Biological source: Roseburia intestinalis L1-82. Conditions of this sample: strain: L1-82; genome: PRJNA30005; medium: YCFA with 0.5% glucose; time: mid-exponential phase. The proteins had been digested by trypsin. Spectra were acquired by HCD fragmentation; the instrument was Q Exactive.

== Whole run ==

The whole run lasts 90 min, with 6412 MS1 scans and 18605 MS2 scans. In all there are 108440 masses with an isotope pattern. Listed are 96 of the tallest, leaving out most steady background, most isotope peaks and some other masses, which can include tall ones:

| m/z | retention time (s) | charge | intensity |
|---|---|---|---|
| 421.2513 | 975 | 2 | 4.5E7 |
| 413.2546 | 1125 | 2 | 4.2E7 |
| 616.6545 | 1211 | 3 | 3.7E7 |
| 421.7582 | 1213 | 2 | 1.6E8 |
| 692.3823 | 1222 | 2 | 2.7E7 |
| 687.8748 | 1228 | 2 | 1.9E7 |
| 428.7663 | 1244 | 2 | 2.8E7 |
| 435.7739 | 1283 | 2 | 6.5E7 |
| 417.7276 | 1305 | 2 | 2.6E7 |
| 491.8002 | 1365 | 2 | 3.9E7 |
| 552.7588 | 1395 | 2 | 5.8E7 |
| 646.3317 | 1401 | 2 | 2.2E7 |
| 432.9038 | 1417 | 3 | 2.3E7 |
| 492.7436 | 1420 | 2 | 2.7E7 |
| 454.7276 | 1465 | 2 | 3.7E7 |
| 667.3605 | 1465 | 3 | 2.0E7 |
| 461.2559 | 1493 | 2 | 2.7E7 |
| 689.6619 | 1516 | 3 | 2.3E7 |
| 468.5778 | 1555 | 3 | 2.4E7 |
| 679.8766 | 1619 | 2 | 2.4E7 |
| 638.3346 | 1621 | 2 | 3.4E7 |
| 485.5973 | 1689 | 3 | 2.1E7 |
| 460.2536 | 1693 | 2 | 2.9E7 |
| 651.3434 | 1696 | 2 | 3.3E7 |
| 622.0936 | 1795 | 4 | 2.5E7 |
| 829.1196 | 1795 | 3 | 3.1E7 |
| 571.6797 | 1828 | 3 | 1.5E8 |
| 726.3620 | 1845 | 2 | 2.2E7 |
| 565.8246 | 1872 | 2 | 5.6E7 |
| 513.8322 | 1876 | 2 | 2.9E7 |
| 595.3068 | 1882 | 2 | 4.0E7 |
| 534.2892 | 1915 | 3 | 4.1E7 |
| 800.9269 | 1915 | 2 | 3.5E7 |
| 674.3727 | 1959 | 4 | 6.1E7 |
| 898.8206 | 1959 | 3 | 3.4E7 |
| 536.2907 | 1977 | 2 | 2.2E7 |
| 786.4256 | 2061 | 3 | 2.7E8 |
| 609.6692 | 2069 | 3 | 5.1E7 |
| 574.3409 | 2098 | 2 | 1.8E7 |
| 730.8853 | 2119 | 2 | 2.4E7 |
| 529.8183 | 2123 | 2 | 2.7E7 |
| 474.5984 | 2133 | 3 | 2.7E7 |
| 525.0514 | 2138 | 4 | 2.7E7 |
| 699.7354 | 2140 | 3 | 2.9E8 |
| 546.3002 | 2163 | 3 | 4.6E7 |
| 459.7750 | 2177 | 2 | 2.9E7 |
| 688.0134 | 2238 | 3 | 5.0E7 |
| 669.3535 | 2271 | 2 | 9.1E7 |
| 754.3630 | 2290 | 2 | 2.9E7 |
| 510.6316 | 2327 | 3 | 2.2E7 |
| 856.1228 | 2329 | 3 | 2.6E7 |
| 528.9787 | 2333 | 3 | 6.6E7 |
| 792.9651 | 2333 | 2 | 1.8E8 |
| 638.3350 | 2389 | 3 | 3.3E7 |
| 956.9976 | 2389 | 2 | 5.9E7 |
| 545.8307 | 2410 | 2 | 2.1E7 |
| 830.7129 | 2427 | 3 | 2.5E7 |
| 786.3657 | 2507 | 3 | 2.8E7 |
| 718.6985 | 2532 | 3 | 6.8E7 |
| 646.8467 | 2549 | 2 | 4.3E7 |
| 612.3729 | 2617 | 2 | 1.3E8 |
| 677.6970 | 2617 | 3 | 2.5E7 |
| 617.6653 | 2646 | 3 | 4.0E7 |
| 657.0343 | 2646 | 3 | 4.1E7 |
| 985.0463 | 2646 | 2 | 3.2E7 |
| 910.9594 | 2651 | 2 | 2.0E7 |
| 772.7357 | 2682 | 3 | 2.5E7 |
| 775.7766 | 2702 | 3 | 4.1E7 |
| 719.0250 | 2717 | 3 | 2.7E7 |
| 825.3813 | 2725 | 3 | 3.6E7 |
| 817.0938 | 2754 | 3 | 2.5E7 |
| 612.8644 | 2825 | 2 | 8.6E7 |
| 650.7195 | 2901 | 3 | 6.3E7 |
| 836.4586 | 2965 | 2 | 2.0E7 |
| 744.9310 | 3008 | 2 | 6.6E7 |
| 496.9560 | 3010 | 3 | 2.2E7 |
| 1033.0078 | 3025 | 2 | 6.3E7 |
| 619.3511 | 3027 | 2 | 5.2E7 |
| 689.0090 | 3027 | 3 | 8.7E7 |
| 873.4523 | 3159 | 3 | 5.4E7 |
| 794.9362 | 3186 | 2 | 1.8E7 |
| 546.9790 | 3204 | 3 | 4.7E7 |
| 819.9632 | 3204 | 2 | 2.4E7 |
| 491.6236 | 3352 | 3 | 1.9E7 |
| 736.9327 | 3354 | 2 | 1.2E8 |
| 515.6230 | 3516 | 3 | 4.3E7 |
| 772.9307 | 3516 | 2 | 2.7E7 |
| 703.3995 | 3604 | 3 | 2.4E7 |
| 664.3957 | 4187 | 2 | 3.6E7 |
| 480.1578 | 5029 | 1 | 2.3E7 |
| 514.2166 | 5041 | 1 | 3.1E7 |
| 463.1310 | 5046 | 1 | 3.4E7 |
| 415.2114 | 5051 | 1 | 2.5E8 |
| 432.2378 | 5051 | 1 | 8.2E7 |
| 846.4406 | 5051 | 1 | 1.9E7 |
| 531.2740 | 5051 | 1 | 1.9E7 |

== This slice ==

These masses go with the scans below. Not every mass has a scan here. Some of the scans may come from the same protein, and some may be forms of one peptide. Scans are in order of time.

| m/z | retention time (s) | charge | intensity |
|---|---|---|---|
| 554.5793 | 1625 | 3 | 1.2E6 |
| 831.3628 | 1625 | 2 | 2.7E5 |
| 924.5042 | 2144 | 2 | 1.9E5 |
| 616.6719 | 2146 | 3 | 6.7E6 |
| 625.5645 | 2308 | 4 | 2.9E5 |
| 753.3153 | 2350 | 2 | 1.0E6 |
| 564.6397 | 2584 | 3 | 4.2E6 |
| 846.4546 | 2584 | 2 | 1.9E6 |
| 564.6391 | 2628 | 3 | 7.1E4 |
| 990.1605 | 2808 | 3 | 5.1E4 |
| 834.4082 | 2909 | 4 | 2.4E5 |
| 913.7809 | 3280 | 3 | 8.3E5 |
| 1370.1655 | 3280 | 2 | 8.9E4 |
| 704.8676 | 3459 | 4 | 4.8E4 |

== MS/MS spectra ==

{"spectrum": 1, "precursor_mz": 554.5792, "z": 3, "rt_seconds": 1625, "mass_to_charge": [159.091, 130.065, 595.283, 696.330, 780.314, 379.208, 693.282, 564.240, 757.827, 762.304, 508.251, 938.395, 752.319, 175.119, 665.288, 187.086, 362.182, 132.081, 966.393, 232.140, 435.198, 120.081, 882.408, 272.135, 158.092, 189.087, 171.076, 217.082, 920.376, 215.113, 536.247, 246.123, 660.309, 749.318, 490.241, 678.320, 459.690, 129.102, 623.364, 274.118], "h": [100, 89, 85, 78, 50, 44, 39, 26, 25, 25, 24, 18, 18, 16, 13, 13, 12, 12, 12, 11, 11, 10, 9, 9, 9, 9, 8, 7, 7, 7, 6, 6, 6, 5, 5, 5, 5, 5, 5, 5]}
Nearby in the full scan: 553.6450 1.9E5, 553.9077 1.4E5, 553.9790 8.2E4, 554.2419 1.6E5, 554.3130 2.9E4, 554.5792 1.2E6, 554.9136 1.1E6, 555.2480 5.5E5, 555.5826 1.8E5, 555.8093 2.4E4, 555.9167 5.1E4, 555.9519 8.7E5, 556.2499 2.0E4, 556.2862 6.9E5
ID: RDYEESWTSEFGR, very high
Protein: Phosphate/phosphite/phosphonate ABC transporter, periplasmic binding protein (phnD, C7G5W6)
Ion assignments: 159.091 imm W, 595.283 y5, 696.330 y6, 780.314 b6, 379.208 y3, 693.282 b5, 564.240 b4, 762.304 b6-H2O, 508.251 y4, 938.395 a7, 752.319 a6, 175.119 y1, 665.288 a5, 362.182 y3-NH3, 966.393 b7, 232.140 y2, 435.198 b3, 120.081 imm F, 882.408 y7, 272.135 b2, 158.092 y1-NH3, 189.087 internal TS, 171.076 internal TS-H2O, 217.082 internal ES, 215.113 y2-NH3, 536.247 a4, 246.123 internal SW-CO, 490.241 y4-H2O, 678.320 y6-H2O, 274.118 internal SW

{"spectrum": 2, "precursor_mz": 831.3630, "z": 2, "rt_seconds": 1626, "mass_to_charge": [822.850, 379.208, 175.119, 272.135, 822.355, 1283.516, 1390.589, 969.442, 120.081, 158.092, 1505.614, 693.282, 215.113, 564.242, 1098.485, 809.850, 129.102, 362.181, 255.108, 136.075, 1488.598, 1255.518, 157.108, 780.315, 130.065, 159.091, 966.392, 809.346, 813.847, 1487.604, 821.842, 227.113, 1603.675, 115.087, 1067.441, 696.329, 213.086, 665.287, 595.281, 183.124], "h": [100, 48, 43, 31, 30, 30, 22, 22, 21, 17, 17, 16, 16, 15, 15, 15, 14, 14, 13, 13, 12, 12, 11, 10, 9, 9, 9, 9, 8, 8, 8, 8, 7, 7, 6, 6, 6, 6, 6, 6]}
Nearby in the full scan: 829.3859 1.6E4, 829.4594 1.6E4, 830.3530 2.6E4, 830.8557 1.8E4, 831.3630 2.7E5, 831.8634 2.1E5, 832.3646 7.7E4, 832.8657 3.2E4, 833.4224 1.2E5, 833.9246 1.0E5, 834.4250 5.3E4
The same neutral mass as scan 1, in a different charge state and at about the same time. The peaks in common include scan 1's b4, b5, b6, b7, y1, y3, y5 and y6.
ID: RDYEESWTSEFGR, very high
Protein: Phosphate/phosphite/phosphonate ABC transporter, periplasmic binding protein (phnD, C7G5W6)
Ion assignments: 822.850 prec-NH3^2, 379.208 y3, 175.119 y1, 272.135 b2, 822.355 prec-H2O^2, 1283.516 b10, 1390.589 y11, 969.442 y8, 120.081 imm F, 158.092 y1-NH3, 1505.614 y12, 693.282 b5, 215.113 y2-NH3, 564.242 b4, 1098.485 y9, 362.181 y3-NH3, 255.108 b2-NH3, 136.075 imm Y, 1488.598 y12-NH3, 1255.518 a10, 157.108 y1-H2O, 780.315 b6, 159.091 imm W, 966.392 b7, 1487.604 b12, 1067.441 b8, 696.329 y6, 665.287 a5, 595.281 y5

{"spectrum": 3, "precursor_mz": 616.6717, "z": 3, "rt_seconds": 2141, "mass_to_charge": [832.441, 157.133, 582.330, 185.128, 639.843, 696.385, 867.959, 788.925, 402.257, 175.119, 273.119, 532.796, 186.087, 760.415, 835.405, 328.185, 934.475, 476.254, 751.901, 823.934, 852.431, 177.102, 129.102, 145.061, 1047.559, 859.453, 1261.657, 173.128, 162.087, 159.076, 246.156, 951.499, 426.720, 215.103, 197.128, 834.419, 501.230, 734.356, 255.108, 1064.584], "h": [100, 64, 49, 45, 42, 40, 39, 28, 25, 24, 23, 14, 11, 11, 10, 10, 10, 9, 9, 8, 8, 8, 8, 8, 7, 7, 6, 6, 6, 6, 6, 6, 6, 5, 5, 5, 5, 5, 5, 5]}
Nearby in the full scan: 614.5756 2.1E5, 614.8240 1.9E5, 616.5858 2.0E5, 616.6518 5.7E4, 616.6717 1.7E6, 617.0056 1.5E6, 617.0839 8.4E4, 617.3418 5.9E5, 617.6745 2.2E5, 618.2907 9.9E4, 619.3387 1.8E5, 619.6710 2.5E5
ID: LASGQIDVLVTYADARR, very high
Protein: Phosphate/phosphite/phosphonate ABC transporter, periplasmic binding protein (phnD, C7G5W6)
Ion assignments: 832.441 y15^2, 157.133 a2, 582.330 y10^2, 185.128 b2, 639.843 y11^2, 696.385 y12^2, 867.959 y16^2, 788.925 y14^2, 402.257 y3, 175.119 y1, 273.119 internal SGQ, 532.796 y9^2, 186.087 internal GQ, 760.415 y13^2, 835.405 y7-NH3, 328.185 internal IDV, 934.475 y8-NH3, 476.254 y8^2, 751.901 y13-NH3^2, 823.934 y15-NH3^2, 852.431 y7, 145.061 internal SG, 1047.559 y9-NH3, 859.453 y16-NH3^2, 1261.657 y11-NH3, 159.076 internal AS, 951.499 y8, 426.720 y7^2, 215.103 internal DV, 834.419 y7-H2O, 734.356 y6-NH3, 255.108 internal SGQ-H2O, 1064.584 y9

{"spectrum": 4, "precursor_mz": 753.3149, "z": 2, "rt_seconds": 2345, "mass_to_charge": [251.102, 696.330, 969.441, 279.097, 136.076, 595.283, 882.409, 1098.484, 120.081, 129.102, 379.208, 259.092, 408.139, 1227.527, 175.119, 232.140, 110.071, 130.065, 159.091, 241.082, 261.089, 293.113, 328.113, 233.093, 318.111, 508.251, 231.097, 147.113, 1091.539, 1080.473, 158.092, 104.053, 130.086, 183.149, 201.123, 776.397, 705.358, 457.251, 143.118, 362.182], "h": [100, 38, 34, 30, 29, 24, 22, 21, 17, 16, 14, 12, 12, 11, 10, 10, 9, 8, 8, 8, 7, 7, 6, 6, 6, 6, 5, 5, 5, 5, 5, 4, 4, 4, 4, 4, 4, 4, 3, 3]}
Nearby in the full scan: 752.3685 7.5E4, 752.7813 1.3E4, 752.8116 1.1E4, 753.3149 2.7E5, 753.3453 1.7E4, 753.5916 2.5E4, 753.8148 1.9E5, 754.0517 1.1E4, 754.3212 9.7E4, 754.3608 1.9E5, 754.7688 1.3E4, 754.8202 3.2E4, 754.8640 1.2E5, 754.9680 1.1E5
Relative to scan 2, this peptide measures about 156.10 Da lighter. Shared peaks include that scan's y1, y3, y5, y6, y8 and y9. Shifted by that mass: scan 2's b4 to 408.139 (b3 here).
ID: DYEESWTSEFGR, very high
Protein: Phosphate/phosphite/phosphonate ABC transporter, periplasmic binding protein (phnD, C7G5W6)
Ion assignments: 251.102 a2, 696.330 y6, 969.441 y8, 279.097 b2, 136.076 imm Y, 595.283 y5, 882.409 y7, 1098.484 y9, 120.081 imm F, 379.208 y3, 259.092 internal EE, 408.139 b3, 1227.527 y10, 175.119 y1, 232.140 y2, 159.091 imm W, 241.082 internal EE-H2O, 261.089 b2-H2O, 293.113 internal YE, 508.251 y4, 231.097 internal EE-CO, 1080.473 y9-H2O, 158.092 y1-NH3, 362.182 y3-NH3

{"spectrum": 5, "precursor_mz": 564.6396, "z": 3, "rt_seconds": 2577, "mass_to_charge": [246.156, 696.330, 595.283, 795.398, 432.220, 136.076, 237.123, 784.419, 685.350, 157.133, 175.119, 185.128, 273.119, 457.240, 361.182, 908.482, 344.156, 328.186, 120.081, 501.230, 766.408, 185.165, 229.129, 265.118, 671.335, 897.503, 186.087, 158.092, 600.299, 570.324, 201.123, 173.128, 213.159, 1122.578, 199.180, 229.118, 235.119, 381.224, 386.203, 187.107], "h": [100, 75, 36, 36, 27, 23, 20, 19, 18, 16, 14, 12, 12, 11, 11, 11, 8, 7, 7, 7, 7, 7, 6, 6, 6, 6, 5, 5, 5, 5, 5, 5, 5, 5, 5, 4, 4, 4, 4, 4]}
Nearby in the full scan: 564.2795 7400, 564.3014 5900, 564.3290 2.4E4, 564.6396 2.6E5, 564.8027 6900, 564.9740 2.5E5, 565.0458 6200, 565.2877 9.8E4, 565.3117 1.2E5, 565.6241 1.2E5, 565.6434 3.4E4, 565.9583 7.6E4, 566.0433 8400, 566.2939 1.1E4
Relative to scan 3, this peptide measures about 156.10 Da lighter. Shared peaks include that scan's b2 and y1. Moved by the same mass: scan 3's y3 to 246.156 (y2 here), y7 to 696.330 (y6 here), y8 to 795.398 (y7 here), y9 to 908.482 (y8 here).
ID: LASGQIDVLVTYADAR, very high
Protein: Phosphate/phosphite/phosphonate ABC transporter, periplasmic binding protein (phnD, C7G5W6)
Ion assignments: 246.156 y2, 696.330 y6, 595.283 y5, 795.398 y7, 432.220 y4, 136.076 imm Y, 237.123 internal TY-CO, 784.419 b8, 685.350 b7, 157.133 a2, 175.119 y1, 185.128 b2, 273.119 internal SGQ, 457.240 b5, 361.182 y3, 908.482 y8, 344.156 y3-NH3, 328.186 internal IDV, 766.408 b8-H2O, 185.165 internal VL-CO, 229.129 y2-NH3, 265.118 internal TY, 897.503 b9, 186.087 internal GQ, 158.092 y1-NH3, 570.324 b6, 201.123 internal VT, 173.128 internal VT-CO, 213.159 internal VL, 1122.578 y10, 229.118 internal ID, 386.203 internal SGQI

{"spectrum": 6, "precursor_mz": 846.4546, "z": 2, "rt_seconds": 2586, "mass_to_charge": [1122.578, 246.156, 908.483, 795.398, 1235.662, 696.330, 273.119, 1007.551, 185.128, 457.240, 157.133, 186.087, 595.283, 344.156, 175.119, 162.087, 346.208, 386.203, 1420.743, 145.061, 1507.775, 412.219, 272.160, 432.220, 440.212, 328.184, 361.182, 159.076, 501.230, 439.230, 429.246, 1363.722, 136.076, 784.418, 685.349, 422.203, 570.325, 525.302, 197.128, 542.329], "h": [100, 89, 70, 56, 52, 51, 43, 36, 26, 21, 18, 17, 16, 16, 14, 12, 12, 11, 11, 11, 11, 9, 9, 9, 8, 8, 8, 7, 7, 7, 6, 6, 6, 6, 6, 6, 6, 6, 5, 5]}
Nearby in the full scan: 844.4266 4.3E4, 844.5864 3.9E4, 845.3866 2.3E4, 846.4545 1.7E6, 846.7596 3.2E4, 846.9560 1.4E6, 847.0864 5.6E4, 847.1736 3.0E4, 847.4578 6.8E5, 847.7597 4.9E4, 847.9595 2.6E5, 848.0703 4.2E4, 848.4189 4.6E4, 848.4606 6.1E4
The same neutral mass as scan 5, in a different charge state and at about the same time. Shared peaks include that scan's y2, y3, y4, y5, y6, y7, y8 and y10.
ID: LASGQIDVLVTYADAR, very high
Protein: Phosphate/phosphite/phosphonate ABC transporter, periplasmic binding protein (phnD, C7G5W6)
Ion assignments: 1122.578 y10, 246.156 y2, 908.483 y8, 795.398 y7, 1235.662 y11, 696.330 y6, 273.119 internal SGQ, 1007.551 y9, 185.128 b2, 457.240 b5, 157.133 a2, 186.087 internal GQ, 595.283 y5, 344.156 y3-NH3, 175.119 y1, 386.203 internal SGQI, 1420.743 y13, 145.061 internal SG, 1507.775 y14, 272.160 b3, 432.220 y4, 440.212 b5-NH3, 328.184 internal IDV, 361.182 y3, 159.076 internal AS, 439.230 b5-H2O, 429.246 a5, 1363.722 y12, 136.076 imm Y, 784.418 b8, 685.349 b7, 570.325 b6, 542.329 a6

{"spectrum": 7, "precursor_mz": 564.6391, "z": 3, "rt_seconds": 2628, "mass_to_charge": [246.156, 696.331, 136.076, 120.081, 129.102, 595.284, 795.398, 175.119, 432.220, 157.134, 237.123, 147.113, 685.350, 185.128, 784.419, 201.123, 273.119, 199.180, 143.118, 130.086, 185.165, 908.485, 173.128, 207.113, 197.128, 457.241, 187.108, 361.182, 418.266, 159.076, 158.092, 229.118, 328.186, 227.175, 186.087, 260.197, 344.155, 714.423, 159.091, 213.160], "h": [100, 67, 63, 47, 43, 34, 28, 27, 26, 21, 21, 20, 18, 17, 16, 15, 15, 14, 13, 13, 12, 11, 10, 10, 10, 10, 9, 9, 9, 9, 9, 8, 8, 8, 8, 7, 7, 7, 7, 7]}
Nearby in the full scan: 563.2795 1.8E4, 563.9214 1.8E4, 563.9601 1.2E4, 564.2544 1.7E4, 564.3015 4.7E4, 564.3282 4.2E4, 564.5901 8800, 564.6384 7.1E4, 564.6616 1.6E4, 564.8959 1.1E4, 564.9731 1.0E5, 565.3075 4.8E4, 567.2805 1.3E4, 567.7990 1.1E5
Same neutral mass as scan 6, in a different charge state. Shared peaks include that scan's y1, y2, y3, y4, y5, y6, y7 and y8.
ID: LASGQIDVLVTYADAR, very high
Protein: Phosphate/phosphite/phosphonate ABC transporter, periplasmic binding protein (phnD, C7G5W6)
Ion assignments: 246.156 y2, 696.331 y6, 136.076 imm Y, 595.284 y5, 795.398 y7, 175.119 y1, 432.220 y4, 157.134 a2, 685.350 b7, 185.128 b2, 784.419 b8, 201.123 internal VT, 273.119 internal SGQ, 185.165 internal VL-CO, 908.485 y8, 173.128 internal VT-CO, 457.241 b5, 361.182 y3, 159.076 internal AS, 158.092 y1-NH3, 229.118 internal ID, 328.186 internal IDV, 186.087 internal GQ, 344.155 y3-NH3, 213.160 internal VL

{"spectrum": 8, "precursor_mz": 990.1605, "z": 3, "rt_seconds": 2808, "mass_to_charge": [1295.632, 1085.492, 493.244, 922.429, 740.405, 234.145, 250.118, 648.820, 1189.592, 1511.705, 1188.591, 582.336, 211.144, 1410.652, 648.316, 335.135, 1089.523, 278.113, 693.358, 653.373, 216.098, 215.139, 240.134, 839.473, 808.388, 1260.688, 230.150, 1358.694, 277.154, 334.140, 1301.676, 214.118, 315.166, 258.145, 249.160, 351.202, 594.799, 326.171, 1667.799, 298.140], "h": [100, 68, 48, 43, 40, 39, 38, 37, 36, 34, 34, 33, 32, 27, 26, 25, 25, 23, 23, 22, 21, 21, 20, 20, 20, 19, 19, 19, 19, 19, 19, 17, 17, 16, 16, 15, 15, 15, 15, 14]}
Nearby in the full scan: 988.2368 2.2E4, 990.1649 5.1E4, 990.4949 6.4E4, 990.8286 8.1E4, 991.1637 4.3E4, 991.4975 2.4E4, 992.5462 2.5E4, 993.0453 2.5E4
ID: TKSIWEETNVIGVTDPIYNDTVC[Carbamidomethyl]VSK, very high
Protein: Phosphate/phosphite/phosphonate ABC transporter, periplasmic binding protein (phnD, C7G5W6)
Ion assignments: 1295.632 y11, 1085.492 y9, 493.244 y4, 922.429 y8, 234.145 y2, 250.118 internal YN-CO, 648.820 y11^2 M+1, 1189.592 b10 M+1, 1511.705 y13, 1188.591 b10, 211.144 internal PI, 1410.652 y12, 648.316 y11^2, 1089.523 b9, 278.113 internal YN, 693.358 y6, 216.098 internal TN, 240.134 internal GVT-H2O, 808.388 y7, 230.150 b2, 1358.694 b12, 277.154 internal IY, 1301.676 b11, 214.118 internal NV, 315.166 internal TNV, 258.145 internal GVT, 249.160 internal IY-CO, 594.799 b10^2, 326.171 internal DPI, 1667.799 y15

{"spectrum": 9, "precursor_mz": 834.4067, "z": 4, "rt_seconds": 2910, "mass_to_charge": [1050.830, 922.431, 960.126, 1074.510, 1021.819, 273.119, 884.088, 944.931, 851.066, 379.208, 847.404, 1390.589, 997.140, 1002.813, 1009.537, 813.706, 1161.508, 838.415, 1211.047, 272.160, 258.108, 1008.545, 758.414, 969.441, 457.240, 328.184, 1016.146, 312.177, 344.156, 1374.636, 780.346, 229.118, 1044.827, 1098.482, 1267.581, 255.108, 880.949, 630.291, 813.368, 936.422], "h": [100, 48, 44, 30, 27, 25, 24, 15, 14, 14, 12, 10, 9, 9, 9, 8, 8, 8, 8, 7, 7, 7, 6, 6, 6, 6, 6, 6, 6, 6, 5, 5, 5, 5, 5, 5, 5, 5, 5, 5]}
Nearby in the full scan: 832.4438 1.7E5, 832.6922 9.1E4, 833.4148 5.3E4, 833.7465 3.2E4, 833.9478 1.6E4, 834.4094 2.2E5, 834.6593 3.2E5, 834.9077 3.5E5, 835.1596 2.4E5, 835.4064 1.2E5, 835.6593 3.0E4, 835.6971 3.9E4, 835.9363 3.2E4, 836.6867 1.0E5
Relative to scan 2, the neutral mass is about 1672.89 Da heavier. The peaks in common include that scan's y3, y8, y9 and y11.
ID: LASGQIDVLVTYADARRDYEESWTSEFGR, very high
Protein: Phosphate/phosphite/phosphonate ABC transporter, periplasmic binding protein (phnD, C7G5W6)
Ion assignments: 1050.830 y27^3, 922.431 y23^3, 960.126 y24^3, 1074.510 y28^3, 1021.819 y26^3, 273.119 internal SGQ, 884.088 y22^3, 944.931 y15^2, 851.066 y21^3, 379.208 y3, 1390.589 y11, 1002.813 y25^3, 813.706 y20^3 M+1, 1161.508 y19-NH3^2, 1211.047 y20-NH3^2, 272.160 b3, 258.108 internal ADA, 969.441 y8, 457.240 b5, 328.184 internal IDV, 344.156 internal ASGQ, 1374.636 y23-NH3^2, 780.346 y19^3, 229.118 internal ID, 1098.482 y9, 1267.581 y21-NH3^2, 255.108 internal SGQ-H2O, 630.291 y15^3, 813.368 y20^3, 936.422 y15-NH3^2

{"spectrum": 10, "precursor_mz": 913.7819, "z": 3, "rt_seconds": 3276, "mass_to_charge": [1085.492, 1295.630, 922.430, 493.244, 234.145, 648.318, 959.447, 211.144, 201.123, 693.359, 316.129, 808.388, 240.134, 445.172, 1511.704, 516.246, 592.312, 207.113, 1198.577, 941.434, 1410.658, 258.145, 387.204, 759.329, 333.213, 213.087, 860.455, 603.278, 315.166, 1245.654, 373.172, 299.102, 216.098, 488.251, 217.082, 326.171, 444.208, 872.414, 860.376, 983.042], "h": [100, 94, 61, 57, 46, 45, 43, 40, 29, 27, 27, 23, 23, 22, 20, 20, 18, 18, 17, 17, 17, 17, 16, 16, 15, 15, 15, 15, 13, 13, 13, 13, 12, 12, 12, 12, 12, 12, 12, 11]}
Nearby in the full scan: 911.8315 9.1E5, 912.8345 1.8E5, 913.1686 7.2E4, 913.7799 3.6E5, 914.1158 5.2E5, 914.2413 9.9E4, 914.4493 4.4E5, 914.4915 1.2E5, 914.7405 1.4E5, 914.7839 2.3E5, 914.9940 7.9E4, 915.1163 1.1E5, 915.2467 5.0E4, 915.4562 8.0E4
Against scan 8, the neutral mass is about 229.14 Da lighter. The peaks in common include that scan's y6, y7, y8, y9, y11, y11^2, y12 and y13. Moved by the same mass: that scan's b9 to 860.376 (b7 here), b10 to 959.447 (b8 here).
ID: SIWEETNVIGVTDPIYNDTVC[Carbamidomethyl]VSK, very high
Protein: Phosphate/phosphite/phosphonate ABC transporter, periplasmic binding protein (phnD, C7G5W6)
Ion assignments: 1085.492 y9, 1295.630 y11, 922.430 y8, 493.244 y4, 234.145 y2, 648.318 y11^2, 959.447 b8, 211.144 internal PI, 201.123 b2, 693.359 y6, 316.129 internal WE, 808.388 y7, 240.134 internal GVT-H2O, 445.172 internal WEE, 1511.704 y13, 516.246 b4, 592.312 y5, 1198.577 y10, 941.434 b8-H2O, 1410.658 y12, 258.145 internal GVT, 387.204 b3, 333.213 y3, 213.087 internal DP, 603.278 internal PIYND, 315.166 internal TNV, 373.172 internal GVTD, 216.098 internal TN, 488.251 a4, 217.082 internal TD, 326.171 internal DPI, 444.208 internal ETNV, 860.376 b7

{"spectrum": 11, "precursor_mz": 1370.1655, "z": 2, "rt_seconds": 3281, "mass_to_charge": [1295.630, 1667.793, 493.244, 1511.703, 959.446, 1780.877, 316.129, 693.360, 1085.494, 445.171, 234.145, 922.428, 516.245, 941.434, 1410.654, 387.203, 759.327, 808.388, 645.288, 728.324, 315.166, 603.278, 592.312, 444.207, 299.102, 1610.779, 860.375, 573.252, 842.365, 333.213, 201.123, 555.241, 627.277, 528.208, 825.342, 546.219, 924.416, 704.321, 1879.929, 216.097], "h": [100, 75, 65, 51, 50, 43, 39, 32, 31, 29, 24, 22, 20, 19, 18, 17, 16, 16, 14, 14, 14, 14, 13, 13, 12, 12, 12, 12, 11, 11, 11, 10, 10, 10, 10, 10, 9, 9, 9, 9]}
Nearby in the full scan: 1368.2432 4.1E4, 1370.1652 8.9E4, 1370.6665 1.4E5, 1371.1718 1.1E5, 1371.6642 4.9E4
Same neutral mass as scan 10, at another charge and at about the same time. The peaks in common include scan 10's y5, y6, y7, y8, y9, y11, y12 and y13.
ID: SIWEETNVIGVTDPIYNDTVC[Carbamidomethyl]VSK, very high
Protein: Phosphate/phosphite/phosphonate ABC transporter, periplasmic binding protein (phnD, C7G5W6)
Ion assignments: 1295.630 y11, 1667.793 y15, 493.244 y4, 1511.703 y13, 959.446 b8, 1780.877 y16, 316.129 internal WE, 693.360 y6, 1085.494 y9, 445.171 internal WEE, 234.145 y2, 922.428 y8, 516.245 b4, 941.434 b8-H2O, 1410.654 y12, 387.203 b3, 808.388 y7, 645.288 b5, 728.324 b6-H2O, 315.166 internal TNV, 603.278 internal PIYND, 592.312 y5, 444.207 internal ETNV, 1610.779 y14, 860.375 b7, 842.365 b7-H2O, 333.213 y3, 201.123 b2, 627.277 b5-H2O, 546.219 internal WEET, 704.321 internal PIYNDT, 216.097 internal TN

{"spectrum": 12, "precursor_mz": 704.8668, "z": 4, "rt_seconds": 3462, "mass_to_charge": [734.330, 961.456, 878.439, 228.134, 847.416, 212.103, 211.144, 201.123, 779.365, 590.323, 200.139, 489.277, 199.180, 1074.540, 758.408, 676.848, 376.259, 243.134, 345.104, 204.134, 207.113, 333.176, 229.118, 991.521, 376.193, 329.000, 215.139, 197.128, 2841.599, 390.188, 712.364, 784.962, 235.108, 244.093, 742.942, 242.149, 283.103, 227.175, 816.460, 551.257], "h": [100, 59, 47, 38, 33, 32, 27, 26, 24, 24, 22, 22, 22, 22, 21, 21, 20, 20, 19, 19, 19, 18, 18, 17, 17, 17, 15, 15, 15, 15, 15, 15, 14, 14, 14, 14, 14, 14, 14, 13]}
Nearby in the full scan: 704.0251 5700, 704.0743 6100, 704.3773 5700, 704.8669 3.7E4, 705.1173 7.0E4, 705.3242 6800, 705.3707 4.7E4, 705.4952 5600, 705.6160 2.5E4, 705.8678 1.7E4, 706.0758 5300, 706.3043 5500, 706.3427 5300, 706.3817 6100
ID: TSPIMDDGLKSAIQTALINIGNTEEGK, low
Protein: Phosphate/phosphite/phosphonate ABC transporter, periplasmic binding protein (phnD, C7G5W6), if the peptide is right
Ion assignments: 734.330 y7, 961.456 y9, 847.416 y8, 1074.540 y10, 204.134 y2, 333.176 y3

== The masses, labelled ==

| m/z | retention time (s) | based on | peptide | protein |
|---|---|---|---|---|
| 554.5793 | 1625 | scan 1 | RDYEESWTSEFGR | phnD |
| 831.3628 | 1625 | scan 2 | RDYEESWTSEFGR | phnD |
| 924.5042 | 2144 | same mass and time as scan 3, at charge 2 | LASGQIDVLVTYADARR | phnD |
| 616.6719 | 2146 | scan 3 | LASGQIDVLVTYADARR | phnD |
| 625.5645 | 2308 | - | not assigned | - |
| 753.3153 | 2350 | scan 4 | DYEESWTSEFGR | phnD |
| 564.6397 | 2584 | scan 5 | LASGQIDVLVTYADAR | phnD |
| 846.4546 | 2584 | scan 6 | LASGQIDVLVTYADAR | phnD |
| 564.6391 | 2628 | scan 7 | LASGQIDVLVTYADAR | phnD |
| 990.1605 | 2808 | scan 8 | TKSIWEETNVIGVTDPIYNDTVC[Carbamidomethyl]VSK | phnD |
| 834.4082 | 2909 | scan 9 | LASGQIDVLVTYADARRDYEESWTSEFGR | phnD |
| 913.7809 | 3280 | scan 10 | SIWEETNVIGVTDPIYNDTVC[Carbamidomethyl]VSK | phnD |
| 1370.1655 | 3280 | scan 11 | SIWEETNVIGVTDPIYNDTVC[Carbamidomethyl]VSK | phnD |
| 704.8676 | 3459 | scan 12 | TSPIMDDGLKSAIQTALINIGNTEEGK (uncertain) | phnD, if the peptide is right |

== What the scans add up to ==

- Scans 1, 2, 3, 4, 5, 6, 7, 8, 9, 10 and 11: 7 peptides of Phosphate/phosphite/phosphonate ABC transporter, periplasmic binding protein (phnD, C7G5W6). These scans cover residues 266-320 of its 383 residues. Scan 12 may belong here too.